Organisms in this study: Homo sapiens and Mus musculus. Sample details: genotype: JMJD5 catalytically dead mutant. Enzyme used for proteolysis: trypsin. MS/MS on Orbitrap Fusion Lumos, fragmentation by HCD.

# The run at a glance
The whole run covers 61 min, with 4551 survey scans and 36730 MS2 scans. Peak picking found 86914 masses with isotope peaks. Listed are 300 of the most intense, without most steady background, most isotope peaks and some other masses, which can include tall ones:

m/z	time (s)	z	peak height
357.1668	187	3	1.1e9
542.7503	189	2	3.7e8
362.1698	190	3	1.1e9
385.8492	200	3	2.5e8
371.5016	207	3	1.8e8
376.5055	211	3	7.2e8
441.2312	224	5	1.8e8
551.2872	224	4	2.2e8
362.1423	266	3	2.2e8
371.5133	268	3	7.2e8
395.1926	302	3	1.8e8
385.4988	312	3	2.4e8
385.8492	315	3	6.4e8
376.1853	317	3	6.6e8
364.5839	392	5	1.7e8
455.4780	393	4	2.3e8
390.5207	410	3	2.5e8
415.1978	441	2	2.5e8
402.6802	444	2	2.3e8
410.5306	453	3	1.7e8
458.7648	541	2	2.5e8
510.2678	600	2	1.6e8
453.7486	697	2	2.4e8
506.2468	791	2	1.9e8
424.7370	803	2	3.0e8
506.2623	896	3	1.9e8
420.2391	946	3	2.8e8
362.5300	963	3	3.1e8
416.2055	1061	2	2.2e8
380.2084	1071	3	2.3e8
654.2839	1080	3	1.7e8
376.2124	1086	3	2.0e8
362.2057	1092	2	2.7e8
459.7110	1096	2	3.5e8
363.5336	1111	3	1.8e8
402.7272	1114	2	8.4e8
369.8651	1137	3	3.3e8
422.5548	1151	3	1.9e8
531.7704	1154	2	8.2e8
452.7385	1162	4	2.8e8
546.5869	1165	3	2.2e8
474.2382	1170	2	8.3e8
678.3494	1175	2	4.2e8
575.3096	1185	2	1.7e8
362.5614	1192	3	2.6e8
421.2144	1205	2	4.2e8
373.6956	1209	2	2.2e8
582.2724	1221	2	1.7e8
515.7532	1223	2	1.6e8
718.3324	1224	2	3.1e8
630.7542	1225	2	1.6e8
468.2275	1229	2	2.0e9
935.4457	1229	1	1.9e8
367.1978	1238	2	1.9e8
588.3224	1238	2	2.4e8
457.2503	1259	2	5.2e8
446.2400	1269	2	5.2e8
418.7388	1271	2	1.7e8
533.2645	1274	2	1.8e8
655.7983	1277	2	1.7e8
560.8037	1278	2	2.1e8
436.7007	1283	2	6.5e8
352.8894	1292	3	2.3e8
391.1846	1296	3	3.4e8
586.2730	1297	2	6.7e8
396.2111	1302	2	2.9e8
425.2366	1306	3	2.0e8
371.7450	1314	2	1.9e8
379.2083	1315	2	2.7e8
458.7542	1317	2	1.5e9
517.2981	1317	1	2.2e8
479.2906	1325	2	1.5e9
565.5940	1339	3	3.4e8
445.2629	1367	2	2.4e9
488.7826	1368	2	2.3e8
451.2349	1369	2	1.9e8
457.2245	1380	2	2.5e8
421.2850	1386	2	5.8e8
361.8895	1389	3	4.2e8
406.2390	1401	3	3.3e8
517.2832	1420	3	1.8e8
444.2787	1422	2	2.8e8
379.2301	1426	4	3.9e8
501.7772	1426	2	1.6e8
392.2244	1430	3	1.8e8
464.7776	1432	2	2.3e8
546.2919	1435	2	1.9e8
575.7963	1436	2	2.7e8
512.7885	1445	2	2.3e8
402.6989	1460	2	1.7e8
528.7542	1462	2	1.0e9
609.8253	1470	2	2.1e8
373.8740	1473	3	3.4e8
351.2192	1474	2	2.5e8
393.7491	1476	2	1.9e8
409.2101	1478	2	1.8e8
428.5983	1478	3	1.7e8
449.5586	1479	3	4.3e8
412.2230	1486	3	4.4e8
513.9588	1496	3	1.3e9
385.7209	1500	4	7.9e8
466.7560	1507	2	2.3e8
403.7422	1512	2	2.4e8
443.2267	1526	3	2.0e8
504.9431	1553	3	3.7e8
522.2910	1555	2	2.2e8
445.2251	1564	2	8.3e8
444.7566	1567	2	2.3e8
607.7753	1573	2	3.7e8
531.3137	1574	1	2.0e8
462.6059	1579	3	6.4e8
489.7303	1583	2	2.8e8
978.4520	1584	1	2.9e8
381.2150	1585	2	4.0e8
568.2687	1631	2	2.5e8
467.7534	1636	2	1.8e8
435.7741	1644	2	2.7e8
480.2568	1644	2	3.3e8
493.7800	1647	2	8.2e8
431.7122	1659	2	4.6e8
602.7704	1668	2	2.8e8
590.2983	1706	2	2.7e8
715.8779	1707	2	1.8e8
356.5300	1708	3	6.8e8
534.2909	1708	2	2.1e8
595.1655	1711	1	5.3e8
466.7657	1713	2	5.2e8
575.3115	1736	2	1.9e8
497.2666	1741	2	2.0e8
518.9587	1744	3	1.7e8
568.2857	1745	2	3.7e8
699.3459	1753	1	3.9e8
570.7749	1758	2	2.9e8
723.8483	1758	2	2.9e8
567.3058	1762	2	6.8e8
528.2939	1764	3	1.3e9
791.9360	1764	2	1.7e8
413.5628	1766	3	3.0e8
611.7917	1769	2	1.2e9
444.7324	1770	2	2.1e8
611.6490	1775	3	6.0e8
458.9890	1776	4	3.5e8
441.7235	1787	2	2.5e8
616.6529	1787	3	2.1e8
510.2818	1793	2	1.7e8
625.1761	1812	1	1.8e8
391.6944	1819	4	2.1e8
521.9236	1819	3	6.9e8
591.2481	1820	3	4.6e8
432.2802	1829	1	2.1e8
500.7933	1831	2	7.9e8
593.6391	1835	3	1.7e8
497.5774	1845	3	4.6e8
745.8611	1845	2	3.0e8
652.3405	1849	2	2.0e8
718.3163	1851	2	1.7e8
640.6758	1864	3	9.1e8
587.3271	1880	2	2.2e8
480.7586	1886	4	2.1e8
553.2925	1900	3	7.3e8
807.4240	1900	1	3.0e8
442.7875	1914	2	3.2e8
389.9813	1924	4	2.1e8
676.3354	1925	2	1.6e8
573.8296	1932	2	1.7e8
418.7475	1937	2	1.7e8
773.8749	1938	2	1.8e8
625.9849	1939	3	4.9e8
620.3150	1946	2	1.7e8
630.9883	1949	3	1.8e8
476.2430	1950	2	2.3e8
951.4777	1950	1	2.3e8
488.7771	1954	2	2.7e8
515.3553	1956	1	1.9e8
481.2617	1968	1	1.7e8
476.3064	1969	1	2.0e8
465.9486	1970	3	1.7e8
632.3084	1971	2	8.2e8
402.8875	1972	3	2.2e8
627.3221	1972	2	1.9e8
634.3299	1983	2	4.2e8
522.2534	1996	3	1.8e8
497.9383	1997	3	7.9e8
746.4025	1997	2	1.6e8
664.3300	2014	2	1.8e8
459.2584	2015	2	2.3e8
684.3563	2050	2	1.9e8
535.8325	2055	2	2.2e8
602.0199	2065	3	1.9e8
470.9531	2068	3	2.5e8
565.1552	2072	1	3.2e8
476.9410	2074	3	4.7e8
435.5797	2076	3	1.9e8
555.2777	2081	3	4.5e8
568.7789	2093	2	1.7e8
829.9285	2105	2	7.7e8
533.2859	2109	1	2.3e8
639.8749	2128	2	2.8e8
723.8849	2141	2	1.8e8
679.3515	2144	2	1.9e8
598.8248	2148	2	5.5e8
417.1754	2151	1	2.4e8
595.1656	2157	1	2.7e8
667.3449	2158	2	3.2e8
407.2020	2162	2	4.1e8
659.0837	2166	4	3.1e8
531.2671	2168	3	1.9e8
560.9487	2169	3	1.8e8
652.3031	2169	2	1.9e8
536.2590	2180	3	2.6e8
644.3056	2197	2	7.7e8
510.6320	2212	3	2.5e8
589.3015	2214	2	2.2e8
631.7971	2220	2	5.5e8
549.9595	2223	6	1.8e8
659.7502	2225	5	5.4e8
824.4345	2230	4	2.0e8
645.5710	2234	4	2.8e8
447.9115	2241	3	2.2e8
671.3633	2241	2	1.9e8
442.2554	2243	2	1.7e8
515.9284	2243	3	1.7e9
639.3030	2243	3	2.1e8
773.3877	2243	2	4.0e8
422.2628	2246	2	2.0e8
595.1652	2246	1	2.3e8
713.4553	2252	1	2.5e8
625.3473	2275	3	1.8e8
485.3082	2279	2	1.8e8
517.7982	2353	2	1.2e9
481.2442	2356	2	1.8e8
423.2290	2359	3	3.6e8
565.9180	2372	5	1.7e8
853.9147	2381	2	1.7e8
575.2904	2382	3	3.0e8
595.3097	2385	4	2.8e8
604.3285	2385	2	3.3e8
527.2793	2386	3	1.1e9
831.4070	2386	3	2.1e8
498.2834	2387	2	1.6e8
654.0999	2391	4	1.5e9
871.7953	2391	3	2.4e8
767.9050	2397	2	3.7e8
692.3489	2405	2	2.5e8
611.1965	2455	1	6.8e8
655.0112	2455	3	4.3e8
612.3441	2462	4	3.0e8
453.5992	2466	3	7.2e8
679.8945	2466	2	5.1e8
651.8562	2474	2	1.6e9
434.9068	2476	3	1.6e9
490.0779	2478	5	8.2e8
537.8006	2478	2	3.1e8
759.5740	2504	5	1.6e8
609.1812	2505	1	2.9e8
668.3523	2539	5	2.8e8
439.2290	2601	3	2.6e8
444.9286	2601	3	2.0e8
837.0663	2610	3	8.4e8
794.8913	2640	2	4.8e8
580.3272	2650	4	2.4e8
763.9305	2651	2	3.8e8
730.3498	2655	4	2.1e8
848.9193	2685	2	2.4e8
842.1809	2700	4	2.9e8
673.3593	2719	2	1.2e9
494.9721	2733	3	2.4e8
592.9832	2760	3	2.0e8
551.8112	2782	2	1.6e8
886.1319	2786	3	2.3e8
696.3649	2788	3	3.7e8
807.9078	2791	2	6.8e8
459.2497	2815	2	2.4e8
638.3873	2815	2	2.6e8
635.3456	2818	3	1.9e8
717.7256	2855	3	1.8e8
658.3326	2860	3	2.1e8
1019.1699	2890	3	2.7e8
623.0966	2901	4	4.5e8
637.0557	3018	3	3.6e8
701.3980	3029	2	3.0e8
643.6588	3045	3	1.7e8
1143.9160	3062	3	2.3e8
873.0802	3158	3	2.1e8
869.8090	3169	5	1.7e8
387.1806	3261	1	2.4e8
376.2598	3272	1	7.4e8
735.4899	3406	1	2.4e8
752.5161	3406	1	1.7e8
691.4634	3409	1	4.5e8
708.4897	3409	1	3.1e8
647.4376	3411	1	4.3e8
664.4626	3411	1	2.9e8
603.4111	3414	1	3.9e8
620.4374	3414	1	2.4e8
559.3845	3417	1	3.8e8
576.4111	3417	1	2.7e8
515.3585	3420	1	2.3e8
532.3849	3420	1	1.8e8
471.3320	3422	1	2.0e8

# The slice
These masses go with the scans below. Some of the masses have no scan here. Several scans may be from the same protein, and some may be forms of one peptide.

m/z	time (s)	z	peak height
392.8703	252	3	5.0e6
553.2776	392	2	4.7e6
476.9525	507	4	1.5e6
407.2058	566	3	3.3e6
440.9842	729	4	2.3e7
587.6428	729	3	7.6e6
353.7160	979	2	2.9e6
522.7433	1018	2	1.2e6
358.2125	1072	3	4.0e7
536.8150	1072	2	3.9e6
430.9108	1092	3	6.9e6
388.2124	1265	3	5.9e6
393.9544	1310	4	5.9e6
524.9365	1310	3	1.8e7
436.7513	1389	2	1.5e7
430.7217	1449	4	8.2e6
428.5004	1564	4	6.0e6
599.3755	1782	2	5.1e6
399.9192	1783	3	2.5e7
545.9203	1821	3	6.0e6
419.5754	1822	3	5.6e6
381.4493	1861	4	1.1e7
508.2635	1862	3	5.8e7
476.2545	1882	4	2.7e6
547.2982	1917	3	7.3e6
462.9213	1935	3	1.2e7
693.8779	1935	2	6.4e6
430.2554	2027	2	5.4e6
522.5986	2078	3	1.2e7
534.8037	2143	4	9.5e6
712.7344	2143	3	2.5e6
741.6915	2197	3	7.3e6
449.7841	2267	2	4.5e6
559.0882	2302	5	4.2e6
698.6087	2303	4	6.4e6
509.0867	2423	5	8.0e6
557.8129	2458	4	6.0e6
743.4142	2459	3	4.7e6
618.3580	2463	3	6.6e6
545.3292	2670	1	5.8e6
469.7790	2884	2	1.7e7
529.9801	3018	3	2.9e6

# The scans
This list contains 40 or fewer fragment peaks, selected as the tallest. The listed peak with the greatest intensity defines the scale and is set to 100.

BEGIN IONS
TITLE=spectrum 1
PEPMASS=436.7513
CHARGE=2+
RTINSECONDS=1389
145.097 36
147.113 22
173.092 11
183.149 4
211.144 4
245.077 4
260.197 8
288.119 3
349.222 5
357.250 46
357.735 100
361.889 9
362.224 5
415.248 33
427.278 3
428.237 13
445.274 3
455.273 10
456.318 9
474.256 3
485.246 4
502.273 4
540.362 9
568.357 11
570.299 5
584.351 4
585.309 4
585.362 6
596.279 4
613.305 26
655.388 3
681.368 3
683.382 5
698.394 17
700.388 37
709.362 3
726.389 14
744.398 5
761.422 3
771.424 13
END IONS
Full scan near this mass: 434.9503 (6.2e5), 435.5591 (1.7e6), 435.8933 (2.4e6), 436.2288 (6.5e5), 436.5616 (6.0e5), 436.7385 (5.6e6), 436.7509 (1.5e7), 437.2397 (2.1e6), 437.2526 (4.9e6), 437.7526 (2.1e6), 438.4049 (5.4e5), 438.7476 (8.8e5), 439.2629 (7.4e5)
Assigned peaks: 147.113: y1+ +K, 260.197: y2+ +L, 445.274: y4+ +GQ, 357.735: y6++ +LR, 485.246: b4+, 613.305: b5+ +Q, 726.389: b6+ +L, 584.351: y5-NH3+, 349.222: y6-NH3++, 596.279: b5-NH3+, 709.362: b6-NH3+, 585.309: a5+, 698.394: a6+, 428.237: precursor-NH3++, 455.273: internal-LRGQ
Peptide call: [Carbamyl]-DLRGQLK - 80%; or something unlisted - 20%

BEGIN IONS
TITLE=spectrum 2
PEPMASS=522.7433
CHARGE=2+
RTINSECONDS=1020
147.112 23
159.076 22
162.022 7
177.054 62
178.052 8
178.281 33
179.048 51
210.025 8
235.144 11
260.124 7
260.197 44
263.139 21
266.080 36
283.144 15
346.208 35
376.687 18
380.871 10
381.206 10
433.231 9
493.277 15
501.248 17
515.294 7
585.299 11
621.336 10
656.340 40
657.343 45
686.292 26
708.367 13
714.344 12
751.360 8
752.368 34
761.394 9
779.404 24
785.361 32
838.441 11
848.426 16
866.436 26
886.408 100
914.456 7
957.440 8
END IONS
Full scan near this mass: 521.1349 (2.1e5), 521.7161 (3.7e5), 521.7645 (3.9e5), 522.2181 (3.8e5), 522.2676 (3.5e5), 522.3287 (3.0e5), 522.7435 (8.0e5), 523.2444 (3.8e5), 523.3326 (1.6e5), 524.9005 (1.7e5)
Assigned peaks: 179.048: y1+ +C[Carbamidomethyl], 266.080: y2+ +S, 686.292: y5+ +RTY, 785.361: y6+ +V, 886.408: y7+ +T, 957.440: y8+ +A, 159.076: b2+ +SA, 260.124: b3+ +T, 515.294: b5+ +VR, 779.404: b7+ +TY, 866.436: b8+ +S, 761.394: b7-H2O+, 848.426: b8-H2O+, 838.441: a8+
Peptide call: SATVRTYSC[Carbamidomethyl] - 99%

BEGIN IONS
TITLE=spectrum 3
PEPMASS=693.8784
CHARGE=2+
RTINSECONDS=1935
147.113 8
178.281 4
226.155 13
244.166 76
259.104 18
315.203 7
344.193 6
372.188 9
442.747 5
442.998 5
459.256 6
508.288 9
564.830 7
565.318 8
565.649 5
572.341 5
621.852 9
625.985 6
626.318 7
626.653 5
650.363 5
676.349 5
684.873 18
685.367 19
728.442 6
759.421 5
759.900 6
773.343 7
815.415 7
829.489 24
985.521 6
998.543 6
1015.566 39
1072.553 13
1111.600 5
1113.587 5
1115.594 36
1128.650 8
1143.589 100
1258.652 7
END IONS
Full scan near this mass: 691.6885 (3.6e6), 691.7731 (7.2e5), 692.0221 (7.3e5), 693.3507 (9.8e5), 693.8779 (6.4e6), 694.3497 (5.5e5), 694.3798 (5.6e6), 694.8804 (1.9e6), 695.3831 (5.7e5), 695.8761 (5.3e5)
Assigned peaks: 147.113: y1+ +K, 244.166: y2+ +P, 315.203: y3+ +A, 459.256: y5+ +GS, 572.341: y6+ +L, 728.442: y7+ +R, 829.489: y8+ +T, 1015.566: y9+ +W, 508.288: y9++, 1128.650: y10+ +L, 564.830: y10++, 621.852: y11++ +N, 650.363: y12++ +G, 259.104: b3+ +SGN, 372.188: b4+ +L, 815.415: b7+ +WTR, 985.521: b9+ +LG, 1072.553: b10+ +S, 1143.589: b11+ +A, 226.155: y2-H2O+, 998.543: y9-NH3+, 344.193: a4+, 1115.594: a11+, 684.873: precursor-H2O++, 685.367: precursor-NH3++
Peptide call: SGNLWTRLGSAPK - 99%

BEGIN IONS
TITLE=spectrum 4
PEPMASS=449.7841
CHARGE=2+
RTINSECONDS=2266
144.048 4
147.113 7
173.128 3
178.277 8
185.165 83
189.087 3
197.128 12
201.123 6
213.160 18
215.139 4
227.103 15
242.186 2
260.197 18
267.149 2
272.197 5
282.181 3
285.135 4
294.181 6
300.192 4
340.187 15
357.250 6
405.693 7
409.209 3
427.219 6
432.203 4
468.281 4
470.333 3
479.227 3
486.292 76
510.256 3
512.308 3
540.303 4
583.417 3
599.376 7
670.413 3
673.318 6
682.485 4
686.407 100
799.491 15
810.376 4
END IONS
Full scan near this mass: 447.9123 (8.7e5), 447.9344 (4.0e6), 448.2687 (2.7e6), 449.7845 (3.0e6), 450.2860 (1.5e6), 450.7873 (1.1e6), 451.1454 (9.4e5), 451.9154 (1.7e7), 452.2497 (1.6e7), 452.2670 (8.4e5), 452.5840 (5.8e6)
Assigned peaks: 147.113: y1+ +K, 260.197: y2+ +L, 486.292: y4+ +PE, 599.376: y5+ +L, 686.407: y6+ +S, 799.491: y7+ +I, 213.160: b2+ +VI, 300.192: b3+ +S, 242.186: y2-H2O+, 468.281: y4-H2O+, 282.181: b3-H2O+, 185.165: a2+, 272.197: a3+, 173.128: internal-IS-CO, 201.123: internal-IS, 227.103: internal-PE, 340.187: internal-LPE, 427.219: internal-SLPE
Peptide call: VISLPELK - 99%

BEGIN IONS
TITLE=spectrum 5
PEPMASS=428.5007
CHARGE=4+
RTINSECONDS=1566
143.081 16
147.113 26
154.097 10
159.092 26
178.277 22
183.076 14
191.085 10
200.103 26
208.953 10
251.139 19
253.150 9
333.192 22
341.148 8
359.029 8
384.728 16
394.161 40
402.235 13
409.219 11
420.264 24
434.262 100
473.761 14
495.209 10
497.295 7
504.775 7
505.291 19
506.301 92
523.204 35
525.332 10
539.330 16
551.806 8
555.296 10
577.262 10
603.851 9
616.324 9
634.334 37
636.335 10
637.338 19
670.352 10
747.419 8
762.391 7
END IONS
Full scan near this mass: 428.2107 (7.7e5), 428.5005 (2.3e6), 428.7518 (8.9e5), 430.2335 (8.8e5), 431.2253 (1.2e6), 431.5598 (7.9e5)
Assigned peaks: 147.113: y1+ +K, 505.291: y4+ +ARM, 253.150: y4++, 634.334: y5+ +E, 747.419: y6+ +L, 143.081: b2+ +AA, 384.728: b7++, 539.330: b10++ +VPL, 603.851: b11++ +E, 616.324: y5-H2O+
Peptide call: AARERAIVPLEARMK - 99%

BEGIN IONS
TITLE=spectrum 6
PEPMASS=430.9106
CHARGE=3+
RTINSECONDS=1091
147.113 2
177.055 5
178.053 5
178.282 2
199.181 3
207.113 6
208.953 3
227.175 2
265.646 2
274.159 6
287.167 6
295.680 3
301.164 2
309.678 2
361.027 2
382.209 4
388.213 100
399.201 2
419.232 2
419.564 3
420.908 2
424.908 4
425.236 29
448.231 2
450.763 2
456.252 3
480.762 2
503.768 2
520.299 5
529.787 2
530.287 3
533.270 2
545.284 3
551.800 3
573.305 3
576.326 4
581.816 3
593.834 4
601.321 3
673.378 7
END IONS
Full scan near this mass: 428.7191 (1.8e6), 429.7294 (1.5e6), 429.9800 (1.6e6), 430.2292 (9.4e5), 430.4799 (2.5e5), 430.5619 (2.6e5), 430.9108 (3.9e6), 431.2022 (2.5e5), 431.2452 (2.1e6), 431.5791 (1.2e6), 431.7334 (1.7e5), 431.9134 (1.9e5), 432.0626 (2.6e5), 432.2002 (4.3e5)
Assigned peaks: 147.113: y1+ +K, 576.326: y4+ +SWR, 673.378: y5+ +P, 450.763: y7++ +RA, 274.159: b4++, 309.678: b5++ +A, 520.299: y8-NH3++, 593.834: y9-NH3++, 530.287: b4-NH3+, 265.646: b4-NH3++, 601.321: b5-NH3+, 301.164: b5-NH3++, 207.113: a2+, 424.908: precursor-H2O+++, 425.236: precursor-NH3+++
Peptide call: SFRRAPSWRK - 99%

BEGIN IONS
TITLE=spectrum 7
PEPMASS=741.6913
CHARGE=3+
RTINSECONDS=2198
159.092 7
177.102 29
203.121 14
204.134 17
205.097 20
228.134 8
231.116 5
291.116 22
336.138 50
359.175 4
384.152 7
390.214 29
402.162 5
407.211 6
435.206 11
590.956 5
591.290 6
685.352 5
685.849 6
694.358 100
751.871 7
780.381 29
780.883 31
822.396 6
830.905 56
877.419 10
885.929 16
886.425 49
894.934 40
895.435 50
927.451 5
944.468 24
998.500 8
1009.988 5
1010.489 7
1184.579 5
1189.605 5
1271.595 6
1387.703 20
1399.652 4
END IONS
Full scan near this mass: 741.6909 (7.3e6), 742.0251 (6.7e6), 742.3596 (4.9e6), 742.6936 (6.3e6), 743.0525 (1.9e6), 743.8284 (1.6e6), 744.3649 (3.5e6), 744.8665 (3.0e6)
Assigned peaks: 204.134: y2+ +GK, 390.214: y3+ +W, 1189.605: y12+, 1387.703: y14+ +PT, 694.358: y14++, 751.871: y15++ +D, 780.381: y16++ +G, 830.905: y17++ +T, 894.934: y18++ +Q, 944.468: y19++ +V, 1009.988: y20++ +M, 205.097: b2+ +GF, 336.138: b3+ +M, 435.206: b4+ +V, 685.352: y14-H2O++, 685.849: y14-NH3++, 822.396: y17-NH3++, 885.929: y18-H2O++, 886.425: y18-NH3++, 177.102: a2+, 407.211: a4+, 203.121: internal-MV-CO, 228.134: internal-VQ, 231.116: internal-MV, 359.175: internal-MVQ, 402.162: internal-QTGD, 159.092: Imm-W, 780.883: y16++ iso1, 895.435: y18++ iso1, 1010.489: y20++ iso1
Peptide call: GFMVQTGDPTGTGRGGNSIWGK - 90%

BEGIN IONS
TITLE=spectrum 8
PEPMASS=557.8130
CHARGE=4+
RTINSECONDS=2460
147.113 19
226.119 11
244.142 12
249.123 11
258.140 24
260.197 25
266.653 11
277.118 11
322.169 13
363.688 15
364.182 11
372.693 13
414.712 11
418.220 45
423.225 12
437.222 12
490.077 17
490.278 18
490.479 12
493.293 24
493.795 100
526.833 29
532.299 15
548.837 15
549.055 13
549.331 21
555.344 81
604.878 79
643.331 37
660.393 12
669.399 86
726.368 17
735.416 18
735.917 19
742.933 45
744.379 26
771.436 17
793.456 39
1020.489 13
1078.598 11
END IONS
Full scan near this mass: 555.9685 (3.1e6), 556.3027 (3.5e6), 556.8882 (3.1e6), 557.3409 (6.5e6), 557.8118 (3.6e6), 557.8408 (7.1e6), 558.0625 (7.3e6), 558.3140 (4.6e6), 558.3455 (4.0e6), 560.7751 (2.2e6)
Assigned peaks: 147.113: y1+ +K, 260.197: y2+ +L, 526.833: y10++, 555.344: y11++ +G, 604.878: y12++ +V, 669.399: y13++ +E, 742.933: y14++ +F, 793.456: y15++ +T, 490.278: y18++++ +FPQ, 418.220: b4+, 258.140: b5++ +P, 643.331: b6+ +Q, 322.169: b6++, 744.379: b7+ +T, 372.693: b7++, 1020.489: b9+ +FE, 660.393: y13-H2O++, 726.368: b7-H2O+, 363.688: b7-H2O++, 364.182: b7-NH3++, 437.222: b8-H2O++, 226.119: internal-PQ, 249.123: internal-TF, 277.118: internal-FE
Peptide call: GRGFPQTFEVGPGRQLGAILK - 99%

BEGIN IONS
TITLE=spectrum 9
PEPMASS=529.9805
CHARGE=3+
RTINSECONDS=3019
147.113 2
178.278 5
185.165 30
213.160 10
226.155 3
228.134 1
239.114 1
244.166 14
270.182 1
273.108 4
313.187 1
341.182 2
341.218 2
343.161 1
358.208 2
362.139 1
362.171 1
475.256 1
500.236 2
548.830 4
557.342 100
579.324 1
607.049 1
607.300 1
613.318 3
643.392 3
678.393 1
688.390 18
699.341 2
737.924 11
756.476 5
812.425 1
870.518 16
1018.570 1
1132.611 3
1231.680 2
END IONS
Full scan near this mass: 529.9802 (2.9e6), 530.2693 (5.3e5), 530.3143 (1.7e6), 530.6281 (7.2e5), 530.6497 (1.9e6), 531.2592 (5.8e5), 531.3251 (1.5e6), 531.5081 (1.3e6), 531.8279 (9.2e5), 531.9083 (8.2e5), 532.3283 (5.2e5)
Assigned peaks: 147.113: y1+ +K, 244.166: y2+ +P, 358.208: y3+ +N, 557.342: y9++, 688.390: y11++ +FD, 737.924: y12++ +V, 213.160: b2+ +IV, 475.256: b4+ +FD, 226.155: y2-H2O+, 341.182: y3-NH3+, 548.830: y9-NH3++, 185.165: a2+, 228.134: internal-LN, 341.218: internal-LLN, 362.171: internal-VFD, 643.392: internal-PRYLL, 756.476: internal-PRYLLL
Peptide call: IVFDPRYLLLNPK - 99%

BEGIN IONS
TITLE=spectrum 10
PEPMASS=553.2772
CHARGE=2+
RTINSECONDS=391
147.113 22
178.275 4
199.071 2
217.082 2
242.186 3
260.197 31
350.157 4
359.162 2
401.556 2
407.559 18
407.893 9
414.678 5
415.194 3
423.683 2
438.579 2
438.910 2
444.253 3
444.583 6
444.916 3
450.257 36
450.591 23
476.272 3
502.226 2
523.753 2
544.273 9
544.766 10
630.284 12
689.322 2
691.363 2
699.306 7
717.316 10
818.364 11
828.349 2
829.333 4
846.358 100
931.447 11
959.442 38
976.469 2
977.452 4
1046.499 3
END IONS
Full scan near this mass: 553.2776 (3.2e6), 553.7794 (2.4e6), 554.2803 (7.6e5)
Assigned peaks: 147.113: y1+ +K, 260.197: y2+ +I, 476.272: y4+ +SE, 691.363: y6+ +SQ, 415.194: b3+ +REE, 502.226: b4+ +S, 630.284: b5+ +Q, 717.316: b6+ +S, 359.162: b6++, 846.358: b7+ +E, 423.683: b7++, 959.442: b8+ +I, 242.186: y2-H2O+, 699.306: b6-H2O+, 350.157: b6-H2O++, 828.349: b7-H2O+, 829.333: b7-NH3+, 414.678: b7-H2O++, 689.322: a6+, 818.364: a7+, 931.447: a8+, 544.273: precursor-H2O++, 544.766: precursor-NH3++, 199.071: internal-ES-H2O, 217.082: internal-ES
Peptide call: REESQSEIK - 99%

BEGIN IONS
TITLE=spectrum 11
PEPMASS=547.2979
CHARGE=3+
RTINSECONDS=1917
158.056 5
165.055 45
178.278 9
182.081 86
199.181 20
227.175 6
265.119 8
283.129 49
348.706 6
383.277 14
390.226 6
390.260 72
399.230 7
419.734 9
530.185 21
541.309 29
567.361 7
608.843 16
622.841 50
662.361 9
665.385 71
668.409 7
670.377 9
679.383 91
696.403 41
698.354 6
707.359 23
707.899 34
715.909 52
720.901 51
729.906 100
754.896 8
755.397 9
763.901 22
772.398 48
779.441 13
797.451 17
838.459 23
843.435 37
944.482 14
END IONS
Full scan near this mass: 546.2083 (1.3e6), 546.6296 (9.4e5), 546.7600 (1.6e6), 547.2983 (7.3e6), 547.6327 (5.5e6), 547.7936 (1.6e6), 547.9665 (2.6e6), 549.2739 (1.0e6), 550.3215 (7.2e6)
Assigned peaks: 182.081: y1+ +Y, 283.129: y2+ +T, 772.398: y6+, 843.435: y7+ +A, 944.482: y8+ +T, 707.359: y12++, 763.901: y13++ +I, 227.175: b2+ +II, 383.277: b3+ +R, 567.361: b5+ +PS, 696.403: b6+ +E, 348.706: b6++, 797.451: b7+ +T, 399.230: b7++, 541.309: b10++ +AGR, 622.841: b11++ +Y, 679.383: b12++ +I, 729.906: b13++ +T, 265.119: y2-H2O+, 698.354: y5-NH3+, 754.896: y13-H2O++, 779.441: b7-H2O+, 390.226: b7-H2O++, 670.377: b12-H2O++, 720.901: b13-H2O++, 199.181: a2+, 668.409: a6+, 755.397: y13-H2O++ iso1
Peptide call: IIRPSETAGRYITY - 99%

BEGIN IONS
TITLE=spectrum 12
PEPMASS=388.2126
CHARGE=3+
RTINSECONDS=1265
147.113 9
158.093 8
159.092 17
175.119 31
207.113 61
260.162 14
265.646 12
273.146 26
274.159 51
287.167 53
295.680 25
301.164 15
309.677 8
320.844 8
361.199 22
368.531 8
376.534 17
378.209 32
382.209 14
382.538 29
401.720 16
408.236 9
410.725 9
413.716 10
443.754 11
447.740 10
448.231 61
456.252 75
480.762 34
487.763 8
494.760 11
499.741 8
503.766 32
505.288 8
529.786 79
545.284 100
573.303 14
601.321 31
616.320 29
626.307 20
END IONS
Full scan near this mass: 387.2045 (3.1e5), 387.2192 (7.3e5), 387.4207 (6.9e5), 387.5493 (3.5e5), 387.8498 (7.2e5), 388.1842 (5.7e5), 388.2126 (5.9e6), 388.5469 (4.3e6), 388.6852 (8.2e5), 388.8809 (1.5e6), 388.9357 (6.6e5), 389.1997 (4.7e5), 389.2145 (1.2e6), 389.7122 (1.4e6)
Against scan 6, this peptide measures about 128.09 Da lighter. Recurring here: scan 6's b4++ and b5++. Moved by the same mass: scan 6's y4+ to 448.231 (y3+ here), y5+ to 545.284 (y4+ here).
Assigned peaks: 175.119: y1+ +R, 361.199: y2+ +W, 448.231: y3+ +S, 545.284: y4+ +P, 273.146: y4++, 616.320: y5+ +A, 274.159: b4++, 309.677: b5++ +A, 401.720: b7++ +PS, 494.760: b8++ +W, 158.093: y1-NH3+, 456.252: y7-NH3++, 529.786: y8-NH3++, 265.646: b4-NH3++, 601.321: b5-NH3+, 301.164: b5-NH3++, 207.113: a2+, 382.209: precursor-H2O+++, 382.538: precursor-NH3+++, 159.092: Imm-W
Peptide call: SFRRAPSWR - 99%

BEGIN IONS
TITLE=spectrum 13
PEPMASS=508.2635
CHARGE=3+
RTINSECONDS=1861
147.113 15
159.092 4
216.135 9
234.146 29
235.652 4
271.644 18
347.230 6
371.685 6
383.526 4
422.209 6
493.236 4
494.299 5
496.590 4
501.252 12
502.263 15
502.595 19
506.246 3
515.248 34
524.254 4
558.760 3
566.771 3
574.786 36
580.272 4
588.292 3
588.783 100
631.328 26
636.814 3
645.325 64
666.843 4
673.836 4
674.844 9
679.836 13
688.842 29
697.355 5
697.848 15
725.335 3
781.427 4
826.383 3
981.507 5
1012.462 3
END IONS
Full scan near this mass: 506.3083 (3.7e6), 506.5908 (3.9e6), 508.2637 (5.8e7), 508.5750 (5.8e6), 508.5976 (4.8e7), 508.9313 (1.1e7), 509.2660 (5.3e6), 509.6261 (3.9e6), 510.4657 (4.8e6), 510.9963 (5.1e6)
Assigned peaks: 147.113: y1+ +K, 234.146: y2+ +S, 347.230: y3+ +L, 494.299: y4+ +F, 781.427: y6+ +TW, 981.507: y8+ +AE, 271.644: b4++, 371.685: b6++ +AE, 422.209: b7++ +T, 515.248: b8++ +W, 588.783: b9++ +F, 645.325: b10++ +L, 688.842: b11++ +S, 216.135: y2-H2O+, 725.335: b6-NH3+, 826.383: b7-NH3+, 1012.462: b8-NH3+, 506.246: b8-H2O++, 580.272: b9-NH3++, 636.814: b10-NH3++, 679.836: b11-H2O++, 502.263: precursor-H2O+++, 502.595: precursor-NH3+++, 159.092: Imm-W
Peptide call: NRRDAETWFLSK - 99%

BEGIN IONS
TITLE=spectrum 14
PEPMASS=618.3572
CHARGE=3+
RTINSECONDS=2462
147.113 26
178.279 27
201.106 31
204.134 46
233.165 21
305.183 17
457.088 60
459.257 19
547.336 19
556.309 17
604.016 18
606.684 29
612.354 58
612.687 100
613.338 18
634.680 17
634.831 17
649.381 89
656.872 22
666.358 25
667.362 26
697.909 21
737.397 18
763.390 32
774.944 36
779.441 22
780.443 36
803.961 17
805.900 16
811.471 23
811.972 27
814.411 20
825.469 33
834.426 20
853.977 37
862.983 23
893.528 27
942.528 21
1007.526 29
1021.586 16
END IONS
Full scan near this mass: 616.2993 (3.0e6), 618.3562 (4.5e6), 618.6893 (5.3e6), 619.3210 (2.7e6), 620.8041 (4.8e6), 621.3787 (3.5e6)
Assigned peaks: 147.113: y1+ +K, 204.134: y2+ +G, 305.183: y3+ +T, 459.257: y5+ +PG, 556.309: y6+ +P, 547.336: b9++, 649.381: b11++ +FG, 697.909: b12++ +P, 774.944: b14++ +PG, 825.469: b15++ +T, 853.977: b16++ +G, 612.354: precursor-H2O+++, 612.687: precursor-NH3+++
Peptide call: RTPWRGILLFGPPGTGK - 90%

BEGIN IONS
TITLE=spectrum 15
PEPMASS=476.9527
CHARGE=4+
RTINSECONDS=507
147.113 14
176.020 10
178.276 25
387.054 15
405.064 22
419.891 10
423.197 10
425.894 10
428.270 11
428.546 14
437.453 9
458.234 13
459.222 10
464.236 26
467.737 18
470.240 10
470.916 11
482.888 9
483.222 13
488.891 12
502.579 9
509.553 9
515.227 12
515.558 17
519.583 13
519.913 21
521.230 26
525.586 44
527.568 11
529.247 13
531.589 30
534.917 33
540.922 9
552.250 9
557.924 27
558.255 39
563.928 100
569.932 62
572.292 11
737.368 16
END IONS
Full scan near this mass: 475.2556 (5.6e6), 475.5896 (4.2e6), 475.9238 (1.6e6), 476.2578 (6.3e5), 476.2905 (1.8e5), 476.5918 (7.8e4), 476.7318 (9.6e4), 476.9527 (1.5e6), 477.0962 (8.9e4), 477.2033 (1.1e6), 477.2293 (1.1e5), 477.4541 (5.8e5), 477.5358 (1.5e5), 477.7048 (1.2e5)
Assigned peaks: no ion series assigned
Peptide call: no confident match

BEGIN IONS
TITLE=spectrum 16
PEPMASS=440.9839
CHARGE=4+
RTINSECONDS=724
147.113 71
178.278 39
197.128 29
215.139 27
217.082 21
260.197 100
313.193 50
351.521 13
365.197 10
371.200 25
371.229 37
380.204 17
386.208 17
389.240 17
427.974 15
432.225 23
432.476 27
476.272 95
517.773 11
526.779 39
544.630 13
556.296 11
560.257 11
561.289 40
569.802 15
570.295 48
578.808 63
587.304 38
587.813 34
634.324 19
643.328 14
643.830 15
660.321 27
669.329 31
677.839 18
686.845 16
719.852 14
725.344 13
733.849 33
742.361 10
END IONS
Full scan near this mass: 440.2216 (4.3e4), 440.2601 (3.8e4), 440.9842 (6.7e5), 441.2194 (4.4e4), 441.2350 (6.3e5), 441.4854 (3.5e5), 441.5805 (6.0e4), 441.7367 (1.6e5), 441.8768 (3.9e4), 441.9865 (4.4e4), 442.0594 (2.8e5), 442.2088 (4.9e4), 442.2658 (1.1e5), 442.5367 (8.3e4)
Relative to scan 10, the neutral mass is about 655.37 Da heavier. Shared peaks include that scan's y1+, y2+ and y4+. Moved by the same mass, divided by the ion's charge: scan 10's b6++ to 686.845 (b11++ here).
Assigned peaks: 147.113: y1+ +K, 260.197: y2+ +I, 389.240: y3+ +E, 476.272: y4+ +S, 544.630: y13+++, 643.328: b10++, 686.845: b11++ +S, 371.229: y3-H2O+, 587.304: y5-NH3+, 526.779: b8-H2O++, 570.295: b9-H2O++, 634.324: b10-H2O++, 677.839: b11-H2O++, 742.361: b12-H2O++, 215.139: a2+, 217.082: internal-ES, 643.830: b10++ iso1
Peptide call: ELERKREESQSEIK - 90%

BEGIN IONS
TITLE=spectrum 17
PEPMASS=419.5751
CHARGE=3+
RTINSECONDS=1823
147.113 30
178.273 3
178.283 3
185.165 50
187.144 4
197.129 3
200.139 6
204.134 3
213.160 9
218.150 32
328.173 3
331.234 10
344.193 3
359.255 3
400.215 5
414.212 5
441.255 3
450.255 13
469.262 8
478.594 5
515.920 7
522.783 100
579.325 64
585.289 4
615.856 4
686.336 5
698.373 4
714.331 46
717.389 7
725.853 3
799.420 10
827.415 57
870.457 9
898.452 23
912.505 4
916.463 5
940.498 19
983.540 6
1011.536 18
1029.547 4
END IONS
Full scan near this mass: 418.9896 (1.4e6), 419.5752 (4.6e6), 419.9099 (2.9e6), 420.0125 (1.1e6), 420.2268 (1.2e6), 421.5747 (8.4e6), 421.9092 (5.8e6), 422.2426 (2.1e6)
Assigned peaks: 147.113: y1+ +K, 218.150: y2+ +A, 331.234: y3+ +I, 717.389: y6+ +WAE, 522.783: y9++ +GNR, 579.325: y10++ +L, 213.160: b2+ +VL, 200.139: y2-H2O+, 185.165: a2+, 328.173: internal-GNR, 441.255: internal-LGNR
Peptide call: VLGNRWAEIAK - 99%

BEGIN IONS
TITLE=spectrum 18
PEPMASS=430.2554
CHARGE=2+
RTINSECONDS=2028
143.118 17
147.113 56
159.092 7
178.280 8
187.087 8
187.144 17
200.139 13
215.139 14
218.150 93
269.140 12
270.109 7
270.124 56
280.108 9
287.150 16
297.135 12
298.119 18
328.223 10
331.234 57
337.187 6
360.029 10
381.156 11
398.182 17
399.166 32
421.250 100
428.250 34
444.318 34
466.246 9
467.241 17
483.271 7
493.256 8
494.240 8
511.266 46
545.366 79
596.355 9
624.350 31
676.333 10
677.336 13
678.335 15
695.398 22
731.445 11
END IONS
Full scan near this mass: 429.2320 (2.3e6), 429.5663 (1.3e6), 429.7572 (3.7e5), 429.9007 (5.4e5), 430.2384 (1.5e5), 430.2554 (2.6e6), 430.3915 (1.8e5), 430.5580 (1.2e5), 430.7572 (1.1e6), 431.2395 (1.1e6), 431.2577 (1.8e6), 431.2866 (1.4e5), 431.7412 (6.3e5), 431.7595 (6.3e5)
Assigned peaks: 147.113: y1+ +K, 218.150: y2+ +A, 331.234: y3+ +I, 444.318: y4+ +L, 545.366: y5+ +T, 731.445: y6+ +W, 200.139: y2-H2O+, 297.135: b2-H2O+, 298.119: b2-NH3+, 398.182: b3-H2O+, 399.166: b3-NH3+, 511.266: b4-H2O+, 624.350: b5-H2O+, 287.150: a2+, 421.250: precursor-H2O++, 187.144: internal-TL-CO, 215.139: internal-TL, 328.223: internal-TLI, 159.092: Imm-W
Peptide call: QWTLIAK - 99%

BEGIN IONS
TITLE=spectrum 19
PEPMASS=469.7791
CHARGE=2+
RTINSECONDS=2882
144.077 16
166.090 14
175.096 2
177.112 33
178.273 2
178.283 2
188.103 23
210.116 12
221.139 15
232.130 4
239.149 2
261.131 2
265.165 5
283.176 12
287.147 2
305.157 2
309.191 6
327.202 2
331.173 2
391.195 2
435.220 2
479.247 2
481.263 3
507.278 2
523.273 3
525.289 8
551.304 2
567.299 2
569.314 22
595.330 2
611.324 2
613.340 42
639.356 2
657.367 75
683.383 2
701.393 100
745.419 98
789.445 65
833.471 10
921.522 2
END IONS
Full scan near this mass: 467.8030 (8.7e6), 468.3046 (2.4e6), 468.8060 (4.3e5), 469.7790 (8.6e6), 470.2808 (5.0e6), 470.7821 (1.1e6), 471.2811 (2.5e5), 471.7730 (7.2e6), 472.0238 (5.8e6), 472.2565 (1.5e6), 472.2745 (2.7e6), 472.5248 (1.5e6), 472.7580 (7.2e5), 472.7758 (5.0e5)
Assigned peaks: no ion series assigned
Peptide call: unknown

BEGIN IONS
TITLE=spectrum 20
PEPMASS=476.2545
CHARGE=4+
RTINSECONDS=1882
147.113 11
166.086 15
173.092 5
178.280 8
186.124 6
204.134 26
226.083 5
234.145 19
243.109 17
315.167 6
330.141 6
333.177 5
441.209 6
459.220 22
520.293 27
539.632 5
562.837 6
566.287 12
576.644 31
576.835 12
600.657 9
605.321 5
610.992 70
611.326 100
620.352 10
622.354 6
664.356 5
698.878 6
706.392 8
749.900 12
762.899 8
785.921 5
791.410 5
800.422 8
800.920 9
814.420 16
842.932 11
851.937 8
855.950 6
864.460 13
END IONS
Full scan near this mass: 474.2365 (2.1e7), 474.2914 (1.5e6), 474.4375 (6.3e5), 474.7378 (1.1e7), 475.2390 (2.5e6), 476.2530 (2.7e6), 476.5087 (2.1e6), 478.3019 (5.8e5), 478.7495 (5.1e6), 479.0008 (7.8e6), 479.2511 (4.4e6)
Assigned peaks: no ion series assigned
Peptide call: none found

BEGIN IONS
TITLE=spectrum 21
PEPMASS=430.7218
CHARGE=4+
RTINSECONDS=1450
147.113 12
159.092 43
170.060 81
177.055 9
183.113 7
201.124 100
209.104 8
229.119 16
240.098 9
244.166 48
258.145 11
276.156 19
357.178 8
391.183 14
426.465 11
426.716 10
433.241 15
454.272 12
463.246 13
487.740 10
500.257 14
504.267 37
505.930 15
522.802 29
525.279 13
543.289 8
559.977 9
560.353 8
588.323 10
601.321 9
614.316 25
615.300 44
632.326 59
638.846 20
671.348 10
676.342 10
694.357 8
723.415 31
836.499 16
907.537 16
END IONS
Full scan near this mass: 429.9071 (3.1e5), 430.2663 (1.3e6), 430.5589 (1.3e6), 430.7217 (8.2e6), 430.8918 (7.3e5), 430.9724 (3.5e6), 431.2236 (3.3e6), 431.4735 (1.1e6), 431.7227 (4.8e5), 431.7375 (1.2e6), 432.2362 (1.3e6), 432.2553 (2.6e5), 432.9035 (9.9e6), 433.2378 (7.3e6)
Assigned peaks: 147.113: y1+ +K, 560.353: y4+ +ERK, 723.415: y5+ +Y, 836.499: y6+ +I, 907.537: y7+ +A, 454.272: y7++, 522.802: y8++ +H, 588.323: y9++ +M, 638.846: y10++ +T, 694.357: y11-NH3++, 426.465: precursor-NH3++++, 159.092: Imm-W, 426.716: precursor-NH3++++ iso1
Peptide call: WEQTMHAIYERKK - 99%

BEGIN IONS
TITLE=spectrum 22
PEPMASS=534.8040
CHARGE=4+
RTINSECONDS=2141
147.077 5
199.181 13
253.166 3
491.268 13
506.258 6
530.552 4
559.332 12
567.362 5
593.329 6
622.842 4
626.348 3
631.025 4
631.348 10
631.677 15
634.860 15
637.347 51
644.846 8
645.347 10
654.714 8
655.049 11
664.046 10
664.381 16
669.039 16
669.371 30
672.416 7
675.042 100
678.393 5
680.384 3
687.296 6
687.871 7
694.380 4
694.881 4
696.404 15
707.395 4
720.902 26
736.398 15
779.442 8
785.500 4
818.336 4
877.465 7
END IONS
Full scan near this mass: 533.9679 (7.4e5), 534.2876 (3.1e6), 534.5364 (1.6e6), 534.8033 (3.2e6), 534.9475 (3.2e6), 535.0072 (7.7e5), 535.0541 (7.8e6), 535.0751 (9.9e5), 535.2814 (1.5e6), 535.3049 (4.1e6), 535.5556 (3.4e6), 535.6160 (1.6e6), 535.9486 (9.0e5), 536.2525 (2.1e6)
Relative to scan 11, this peptide measures about 496.32 Da heavier. Recurring here: scan 11's b5+, b6+ and b11++. Moved by the same mass: scan 11's y1+ to 678.393 (y5+ here), y2+ to 779.442 (y6+ here).
Assigned peaks: 147.077: y1+ +Q, 678.393: y5+, 779.442: y6+ +T, 634.860: y10++, 720.902: y12++ +TA, 877.465: y15++ +PSE, 637.347: y16+++ +R, 675.042: y17+++ +I, 567.362: b5+, 696.404: b6+ +E, 622.842: b11++, 593.329: b15+++, 631.025: b16+++ +L, 664.046: b17+++ +V, 626.348: y10-NH3++, 199.181: a2+, 530.552: precursor-NH3++++, 664.381: b17+++ iso1
Peptide call: IIRPSETAGRYITYRLVQ - 99%

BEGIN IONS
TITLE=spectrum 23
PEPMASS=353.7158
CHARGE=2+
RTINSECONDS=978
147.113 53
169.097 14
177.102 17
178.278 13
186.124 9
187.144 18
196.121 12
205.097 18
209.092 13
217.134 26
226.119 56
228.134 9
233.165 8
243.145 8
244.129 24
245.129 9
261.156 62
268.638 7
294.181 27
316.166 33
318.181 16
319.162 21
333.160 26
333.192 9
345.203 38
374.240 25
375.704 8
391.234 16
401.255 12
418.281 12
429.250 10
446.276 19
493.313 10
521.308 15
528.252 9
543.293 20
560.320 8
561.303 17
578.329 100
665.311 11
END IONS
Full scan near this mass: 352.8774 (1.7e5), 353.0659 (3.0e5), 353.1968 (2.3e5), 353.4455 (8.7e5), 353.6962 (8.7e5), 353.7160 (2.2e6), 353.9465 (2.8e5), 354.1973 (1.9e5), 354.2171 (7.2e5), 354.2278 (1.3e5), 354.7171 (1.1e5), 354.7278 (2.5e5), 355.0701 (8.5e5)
Assigned peaks: no ion series assigned
Peptide call: no peptide assigned

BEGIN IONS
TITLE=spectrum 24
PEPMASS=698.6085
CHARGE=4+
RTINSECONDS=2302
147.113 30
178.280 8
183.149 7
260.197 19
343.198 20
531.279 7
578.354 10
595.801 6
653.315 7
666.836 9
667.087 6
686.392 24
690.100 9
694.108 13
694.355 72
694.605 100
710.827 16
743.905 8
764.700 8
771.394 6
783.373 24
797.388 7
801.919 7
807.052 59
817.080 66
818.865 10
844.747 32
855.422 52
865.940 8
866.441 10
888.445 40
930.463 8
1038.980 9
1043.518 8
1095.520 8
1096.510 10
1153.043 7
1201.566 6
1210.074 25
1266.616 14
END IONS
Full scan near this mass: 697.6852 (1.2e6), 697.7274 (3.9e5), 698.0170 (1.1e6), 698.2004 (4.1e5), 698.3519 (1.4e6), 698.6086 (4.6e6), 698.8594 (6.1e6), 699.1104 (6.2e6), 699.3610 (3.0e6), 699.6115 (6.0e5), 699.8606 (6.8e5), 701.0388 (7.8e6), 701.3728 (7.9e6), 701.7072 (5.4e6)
Assigned peaks: 147.113: y1+ +K, 260.197: y2+ +I, 578.354: y10++, 686.392: y12++ +SE, 743.905: y13++ +D, 865.940: y15++ +ED, 930.463: y16++ +E, 771.394: y21+++, 817.080: y22+++ +H, 855.422: y23+++ +D, 888.445: y24+++ +V, 343.198: b3+ +KVD, 531.279: b10++, 595.801: b11++ +E, 653.315: b12++ +D, 710.827: b13++ +D, 818.865: b15++ +SE, 783.373: b21+++, 1210.074: b22++ +A, 807.052: b22+++, 1266.616: b23++ +L, 844.747: b23+++, 1201.566: b22-NH3++, 694.108: precursor-H2O++++, 694.355: precursor-NH3++++, 694.605: precursor-NH3++++ iso1, 866.441: y15++ iso1
Peptide call: KVDHRAPGAEEDDSELQRAWGALIK - 99%

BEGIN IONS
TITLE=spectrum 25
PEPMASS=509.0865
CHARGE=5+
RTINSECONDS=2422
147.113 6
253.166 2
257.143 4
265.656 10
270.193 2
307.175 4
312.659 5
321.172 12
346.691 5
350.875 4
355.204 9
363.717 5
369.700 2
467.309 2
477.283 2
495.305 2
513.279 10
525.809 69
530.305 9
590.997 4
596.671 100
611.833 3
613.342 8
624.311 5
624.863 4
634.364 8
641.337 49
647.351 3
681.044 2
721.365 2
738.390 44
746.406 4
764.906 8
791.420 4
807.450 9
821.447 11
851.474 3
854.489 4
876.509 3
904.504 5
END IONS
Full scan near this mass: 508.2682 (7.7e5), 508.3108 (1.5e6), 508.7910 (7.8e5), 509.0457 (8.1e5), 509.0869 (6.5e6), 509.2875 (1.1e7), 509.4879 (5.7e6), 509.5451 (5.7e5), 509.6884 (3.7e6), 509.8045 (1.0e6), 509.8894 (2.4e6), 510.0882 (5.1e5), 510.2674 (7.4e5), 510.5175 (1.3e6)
Assigned peaks: 147.113: y1+ +K, 854.489: y7+, 477.283: y8++ +V, 525.809: y9++ +P, 350.875: y9+++, 611.833: y11++ +GD, 647.351: y12++ +A, 596.671: y16+++, 634.364: y17+++ +L, 270.193: b2+ +LR, 513.279: b4+ +EN, 257.143: b4++, 641.337: b5+ +Q, 321.172: b5++, 851.474: b7+ +LP, 624.863: b10++ +RIQ, 746.406: b13++ +AGD, 253.166: b2-NH3+, 624.311: b5-NH3+, 312.659: b5-NH3++, 613.342: a5+, 495.305: internal-QLPR
Peptide call: LRENQLPRIQAGDPVARYFGIK - 99%

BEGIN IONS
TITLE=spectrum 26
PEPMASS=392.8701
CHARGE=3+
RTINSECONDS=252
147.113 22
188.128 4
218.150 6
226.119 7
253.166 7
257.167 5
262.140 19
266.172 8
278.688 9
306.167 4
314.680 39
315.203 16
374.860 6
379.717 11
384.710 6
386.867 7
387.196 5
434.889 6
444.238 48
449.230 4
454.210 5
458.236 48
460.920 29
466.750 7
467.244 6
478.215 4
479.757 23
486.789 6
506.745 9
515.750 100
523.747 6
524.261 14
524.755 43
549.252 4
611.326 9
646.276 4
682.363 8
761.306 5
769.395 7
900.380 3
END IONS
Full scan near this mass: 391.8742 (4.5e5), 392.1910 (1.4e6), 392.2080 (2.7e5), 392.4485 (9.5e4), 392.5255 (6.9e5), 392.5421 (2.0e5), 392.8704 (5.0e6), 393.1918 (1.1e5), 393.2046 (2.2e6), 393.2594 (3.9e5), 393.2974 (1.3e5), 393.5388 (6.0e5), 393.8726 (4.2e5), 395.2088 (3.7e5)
Assigned peaks: 147.113: y1+ +K, 262.140: y2+ +D, 478.215: y4+ +SE, 549.252: y5+ +A, 454.210: y8++ +SRD, 257.167: b4++, 314.680: b5++ +D, 458.236: b8++ +ASE, 515.750: b9++ +D, 523.747: y9-NH3++, 253.166: b2-NH3+, 611.326: b5-NH3+, 306.167: b5-NH3++, 682.363: b6-NH3+, 769.395: b7-NH3+, 384.710: b7-H2O++, 449.230: b8-H2O++, 506.745: b9-H2O++, 386.867: precursor-H2O+++, 387.196: precursor-NH3+++
Peptide call: IRSRDASEDK - 99%

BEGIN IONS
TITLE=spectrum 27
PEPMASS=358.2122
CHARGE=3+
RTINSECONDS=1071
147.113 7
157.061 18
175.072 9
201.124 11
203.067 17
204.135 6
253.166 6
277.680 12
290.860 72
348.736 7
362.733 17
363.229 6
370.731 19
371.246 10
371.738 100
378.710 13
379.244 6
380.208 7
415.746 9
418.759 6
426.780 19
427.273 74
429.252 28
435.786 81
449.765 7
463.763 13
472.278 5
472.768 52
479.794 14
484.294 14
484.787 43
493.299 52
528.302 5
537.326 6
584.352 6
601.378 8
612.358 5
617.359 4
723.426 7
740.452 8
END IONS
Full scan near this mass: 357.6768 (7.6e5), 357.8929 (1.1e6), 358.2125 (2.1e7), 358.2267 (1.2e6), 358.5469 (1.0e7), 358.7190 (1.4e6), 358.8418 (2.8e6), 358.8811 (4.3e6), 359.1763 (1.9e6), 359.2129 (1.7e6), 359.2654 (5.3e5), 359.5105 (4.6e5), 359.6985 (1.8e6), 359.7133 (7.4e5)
Assigned peaks: 147.113: y1+ +K, 204.135: y2+ +G, 601.378: y5+ +QRL, 379.244: y6++ +R, 253.166: y6+++, 435.786: y7++ +I, 290.860: y7+++, 493.299: y8++ +D, 203.067: b2+ +SD, 378.710: b6++, 463.763: b8++ +LG, 584.352: y5-NH3+, 740.452: y6-NH3+, 370.731: y6-NH3++, 427.273: y7-NH3++, 484.294: y8-H2O++, 484.787: y8-NH3++, 175.072: a2+
Peptide call: SDIRQRLGK - 99%

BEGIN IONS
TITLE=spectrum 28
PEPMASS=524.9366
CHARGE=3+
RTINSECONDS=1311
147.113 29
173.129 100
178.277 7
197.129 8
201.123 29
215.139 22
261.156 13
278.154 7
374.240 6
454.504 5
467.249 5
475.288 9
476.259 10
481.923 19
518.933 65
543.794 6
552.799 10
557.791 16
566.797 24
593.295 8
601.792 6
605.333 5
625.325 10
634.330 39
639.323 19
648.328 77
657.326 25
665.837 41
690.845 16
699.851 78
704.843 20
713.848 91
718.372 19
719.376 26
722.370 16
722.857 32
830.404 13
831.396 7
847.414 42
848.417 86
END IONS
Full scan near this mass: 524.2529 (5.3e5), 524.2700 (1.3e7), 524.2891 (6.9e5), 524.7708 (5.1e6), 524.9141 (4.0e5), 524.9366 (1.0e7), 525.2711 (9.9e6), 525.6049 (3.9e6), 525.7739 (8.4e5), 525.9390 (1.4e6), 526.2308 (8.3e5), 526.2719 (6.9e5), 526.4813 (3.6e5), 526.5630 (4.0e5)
Assigned peaks: 147.113: y1+ +K, 278.154: y2+ +M, 665.837: y11++, 481.923: y12+++ +L, 566.797: b10++, 648.328: b11++ +Y, 713.848: b12++ +M, 593.295: y9-NH3++, 657.326: y11-NH3++, 476.259: b9-H2O++, 557.791: b10-H2O++, 639.323: b11-H2O++, 704.843: b12-H2O++, 215.139: a2+, 518.933: precursor-H2O+++
Peptide call: ELGAARRSQYYMK - 90%

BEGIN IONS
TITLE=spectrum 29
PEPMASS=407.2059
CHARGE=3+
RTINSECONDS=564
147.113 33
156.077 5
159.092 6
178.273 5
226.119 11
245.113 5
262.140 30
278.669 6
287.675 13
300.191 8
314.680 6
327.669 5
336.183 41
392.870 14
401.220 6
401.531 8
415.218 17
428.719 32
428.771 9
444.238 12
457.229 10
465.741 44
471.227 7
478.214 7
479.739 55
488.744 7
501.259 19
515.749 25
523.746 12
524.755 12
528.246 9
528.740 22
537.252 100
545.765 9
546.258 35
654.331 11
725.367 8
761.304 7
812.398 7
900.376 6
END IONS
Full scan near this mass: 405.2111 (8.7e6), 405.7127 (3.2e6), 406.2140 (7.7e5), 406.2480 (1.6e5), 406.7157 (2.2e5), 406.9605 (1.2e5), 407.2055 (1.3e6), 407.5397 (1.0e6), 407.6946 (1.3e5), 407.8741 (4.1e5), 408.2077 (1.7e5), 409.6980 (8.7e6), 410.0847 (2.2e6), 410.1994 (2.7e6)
Compared with scan 26, this peptide measures about 43.01 Da heavier. The peaks in common include that scan's y1+, y2+ and y4+. Shifted by that mass, divided by the ion's charge: that scan's b4++ to 278.669, b5++ to 336.183, b8++ to 479.739, b9++ to 537.252.
Assigned peaks: 147.113: y1+ +K, 262.140: y2+ +D, 478.214: y4+ +SE, 278.669: b4++, 336.183: b5++ +D, 415.218: b7++ +AS, 479.739: b8++ +E, 537.252: b9++ +D, 245.113: y2-NH3+, 523.746: y9-NH3++, 654.331: b5-NH3+, 327.669: b5-NH3++, 725.367: b6-NH3+, 812.398: b7-NH3+, 471.227: b8-NH3++, 528.246: b9-H2O++, 528.740: b9-NH3++, 401.531: precursor-NH3+++
Peptide call: [Carbamyl]-IRSRDASEDK - 80%; or something unlisted - 20%

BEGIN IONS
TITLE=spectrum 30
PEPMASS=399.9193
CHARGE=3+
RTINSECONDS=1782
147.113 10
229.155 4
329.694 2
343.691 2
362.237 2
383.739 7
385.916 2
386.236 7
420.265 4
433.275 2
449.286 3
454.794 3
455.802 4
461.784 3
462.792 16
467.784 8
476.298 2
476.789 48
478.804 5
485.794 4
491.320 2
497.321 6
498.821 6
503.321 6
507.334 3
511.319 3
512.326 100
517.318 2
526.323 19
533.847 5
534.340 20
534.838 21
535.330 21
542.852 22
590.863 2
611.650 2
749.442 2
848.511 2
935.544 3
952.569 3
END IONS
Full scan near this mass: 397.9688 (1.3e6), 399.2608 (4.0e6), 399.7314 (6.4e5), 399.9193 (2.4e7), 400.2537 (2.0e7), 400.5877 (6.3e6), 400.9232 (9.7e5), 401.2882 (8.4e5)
Assigned peaks: 147.113: y1+ +K, 507.334: y9++, 542.852: y10++ +A, 362.237: y10+++, 383.739: b7++, 433.275: b8++ +V, 952.569: b9+ +S, 476.789: b9++, 526.323: b10++ +V, 229.155: y2-NH3+, 449.286: y8-NH3++, 498.821: y9-NH3++, 533.847: y10-H2O++, 534.340: y10-NH3++, 749.442: b7-NH3+, 848.511: b8-NH3+, 935.544: b9-NH3+, 467.784: b9-H2O++, 517.318: b10-H2O++, 534.838: y10-NH3++ iso1
Peptide call: [Acetyl]-AAVRGLRVSVK - 99%

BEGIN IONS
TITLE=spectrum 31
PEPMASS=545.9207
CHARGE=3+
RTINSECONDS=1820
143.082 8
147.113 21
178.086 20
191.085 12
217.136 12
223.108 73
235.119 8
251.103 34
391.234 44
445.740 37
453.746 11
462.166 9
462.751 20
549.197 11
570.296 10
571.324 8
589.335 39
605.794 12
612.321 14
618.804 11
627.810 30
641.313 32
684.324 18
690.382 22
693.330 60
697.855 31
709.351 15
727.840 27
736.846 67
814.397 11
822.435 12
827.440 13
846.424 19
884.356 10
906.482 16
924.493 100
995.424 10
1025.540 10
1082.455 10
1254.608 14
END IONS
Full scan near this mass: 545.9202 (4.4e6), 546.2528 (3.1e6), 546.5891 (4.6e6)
Assigned peaks: 147.113: y1+ +K, 391.234: y3+ +PF, 589.335: y5+ +PT, 690.382: y6+ +T, 827.440: y7+ +H, 924.493: y8+ +P, 462.751: y8++, 1025.540: y9+ +T, 570.296: y10++ +N, 1254.608: y11+ +D, 627.810: y11++, 693.330: y12++ +M, 736.846: y13++ +S, 251.103: b2+ +YS, 571.324: y5-H2O+, 906.482: y8-H2O+, 453.746: y8-H2O++, 618.804: y11-H2O++, 684.324: y12-H2O++, 727.840: y13-H2O++, 223.108: a2+, 235.119: internal-PH, 462.166: internal-MDNT
Peptide call: YSMDNTPHTPTPFK - 99%

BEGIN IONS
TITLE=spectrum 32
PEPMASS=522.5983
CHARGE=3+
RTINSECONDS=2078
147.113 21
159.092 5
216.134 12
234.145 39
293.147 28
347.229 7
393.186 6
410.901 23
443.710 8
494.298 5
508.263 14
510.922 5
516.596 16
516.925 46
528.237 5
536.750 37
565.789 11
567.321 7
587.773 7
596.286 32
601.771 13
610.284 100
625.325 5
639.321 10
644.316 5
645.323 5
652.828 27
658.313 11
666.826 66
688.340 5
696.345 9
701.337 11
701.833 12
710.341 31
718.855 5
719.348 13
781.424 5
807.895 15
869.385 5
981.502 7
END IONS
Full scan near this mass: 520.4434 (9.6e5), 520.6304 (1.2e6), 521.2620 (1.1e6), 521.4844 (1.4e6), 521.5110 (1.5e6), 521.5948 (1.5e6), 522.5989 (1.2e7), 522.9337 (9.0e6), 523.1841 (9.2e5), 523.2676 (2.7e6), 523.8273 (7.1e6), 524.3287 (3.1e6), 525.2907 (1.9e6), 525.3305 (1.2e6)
Relative to scan 13, the neutral mass is about 43.00 Da heavier. Recurring here: that scan's y1+, y2+, y3+, y4+, y6+ and y8+. Moved by the same mass, divided by the ion's charge: that scan's b4++ to 293.147, b6++ to 393.186, b7++ to 443.710, b8++ to 536.750, b9++ to 610.284.
Assigned peaks: 147.113: y1+ +K, 234.145: y2+ +S, 347.229: y3+ +L, 494.298: y4+ +F, 781.424: y6+ +TW, 981.502: y8+ +AE, 293.147: b4++, 393.186: b6++ +AE, 443.710: b7++ +T, 536.750: b8++ +W, 610.284: b9++ +F, 666.826: b10++ +L, 710.341: b11++ +S, 216.134: y2-H2O+, 869.385: b7-NH3+, 528.237: b8-NH3++, 601.771: b9-NH3++, 658.313: b10-NH3++, 701.337: b11-H2O++, 701.833: b11-NH3++, 516.596: precursor-H2O+++, 516.925: precursor-NH3+++, 159.092: Imm-W
Peptide call: [Carbamyl]-NRRDAETWFLSK - 80%; or something unlisted - 20%

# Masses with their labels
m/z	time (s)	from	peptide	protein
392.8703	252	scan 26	IRSRDASEDK	NCBP3
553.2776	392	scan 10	REESQSEIK	PPFIA1
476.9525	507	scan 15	unknown	-
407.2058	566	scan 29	[Carbamyl]-IRSRDASEDK (uncertain)	NCBP3, if the peptide is right
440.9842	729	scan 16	ELERKREESQSEIK	PPFIA1
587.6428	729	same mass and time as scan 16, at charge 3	ELERKREESQSEIK	PPFIA1
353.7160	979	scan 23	unknown	-
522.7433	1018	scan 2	SATVRTYSC[Carbamidomethyl]	PPFIA1
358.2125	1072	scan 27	SDIRQRLGK	NCBP3
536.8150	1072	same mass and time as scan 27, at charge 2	SDIRQRLGK	NCBP3
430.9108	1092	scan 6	SFRRAPSWRK	PPFIA1
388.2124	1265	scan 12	SFRRAPSWR	PPFIA1
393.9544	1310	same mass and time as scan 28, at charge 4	ELGAARRSQYYMK	NCBP3
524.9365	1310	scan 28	ELGAARRSQYYMK	NCBP3
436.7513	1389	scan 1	[Carbamyl]-DLRGQLK (uncertain)	PPFIA1, if the peptide is right
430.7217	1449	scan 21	WEQTMHAIYERKK	MCAT
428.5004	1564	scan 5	AARERAIVPLEARMK	TCERG1
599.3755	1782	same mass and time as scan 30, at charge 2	[Acetyl]-AAVRGLRVSVK	NCBP3
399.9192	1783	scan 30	[Acetyl]-AAVRGLRVSVK	NCBP3
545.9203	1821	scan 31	YSMDNTPHTPTPFK	MYBL2
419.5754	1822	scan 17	VLGNRWAEIAK	MYBL2
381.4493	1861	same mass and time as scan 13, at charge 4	NRRDAETWFLSK	KRT16 (or a close relative), a contaminant
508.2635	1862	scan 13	NRRDAETWFLSK	KRT16 (or a close relative), a contaminant
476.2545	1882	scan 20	unknown	-
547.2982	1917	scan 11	IIRPSETAGRYITY	POLR2E
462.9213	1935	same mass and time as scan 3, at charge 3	SGNLWTRLGSAPK	NCBP3
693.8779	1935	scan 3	SGNLWTRLGSAPK	NCBP3
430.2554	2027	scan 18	QWTLIAK	MYBL2
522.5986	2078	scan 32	[Carbamyl]-NRRDAETWFLSK (uncertain)	KRT16 (or a close relative), a contaminant, if the peptide is right
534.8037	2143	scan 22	IIRPSETAGRYITYRLVQ	POLR2E
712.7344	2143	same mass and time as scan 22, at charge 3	IIRPSETAGRYITYRLVQ	POLR2E
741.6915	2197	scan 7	GFMVQTGDPTGTGRGGNSIWGK	PPIL3
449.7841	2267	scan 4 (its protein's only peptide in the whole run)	VISLPELK	SMOC1 (rests on one peptide)
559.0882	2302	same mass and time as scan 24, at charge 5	KVDHRAPGAEEDDSELQRAWGALIK	NCBP3
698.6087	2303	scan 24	KVDHRAPGAEEDDSELQRAWGALIK	NCBP3
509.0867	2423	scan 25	LRENQLPRIQAGDPVARYFGIK	POLR2E
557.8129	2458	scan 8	GRGFPQTFEVGPGRQLGAILK	MCAT
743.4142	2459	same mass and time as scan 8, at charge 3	GRGFPQTFEVGPGRQLGAILK	MCAT
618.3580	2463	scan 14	RTPWRGILLFGPPGTGK	VPS4A (or a close relative)
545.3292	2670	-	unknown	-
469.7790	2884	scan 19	unknown	-
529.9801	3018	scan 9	IVFDPRYLLLNPK	TCERG1

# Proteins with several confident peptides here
- Scans 2, 6, 10, 12 and 16: 5 peptides of Liprin-alpha-1 (PPFIA1, Q13136). These scans cover residues 1033-1046, 1133-1142 and 1194-1202 of its 1202 residues. Scan 1 may belong here too.
- Scans 3, 24, 26, 27, 28 and 30: 6 peptides of Nuclear cap-binding protein subunit 3 (NCBP3, Q53F19). These scans cover residues 2-12, 187-196, 270-282, 488-496, 542-554 and 562-586 of its 620 residues. Scan 29 may belong here too.
- Scans 5 and 9: 2 peptides of Transcription elongation regulator 1 (TCERG1, O14776). These scans cover residues 650-664 and 688-700 of its 1098 residues.
- Scans 8 and 21: 2 peptides of Malonyl-CoA-acyl carrier protein transacylase, mitochondrial (MCAT, Q8IVS2). These scans cover residues 326-359 of its 390 residues.
- Scans 11, 22 and 25: 3 peptides of DNA-directed RNA polymerases I, II, and III subunit RPABC1 (POLR2E, P19388). These scans cover residues 165-186 and 193-210 of its 210 residues.
- Scans 17, 18 and 31: 3 peptides of Myb-related protein B (MYBL2, P10244). These scans cover residues 105-111, 152-162 and 510-523 of its 700 residues.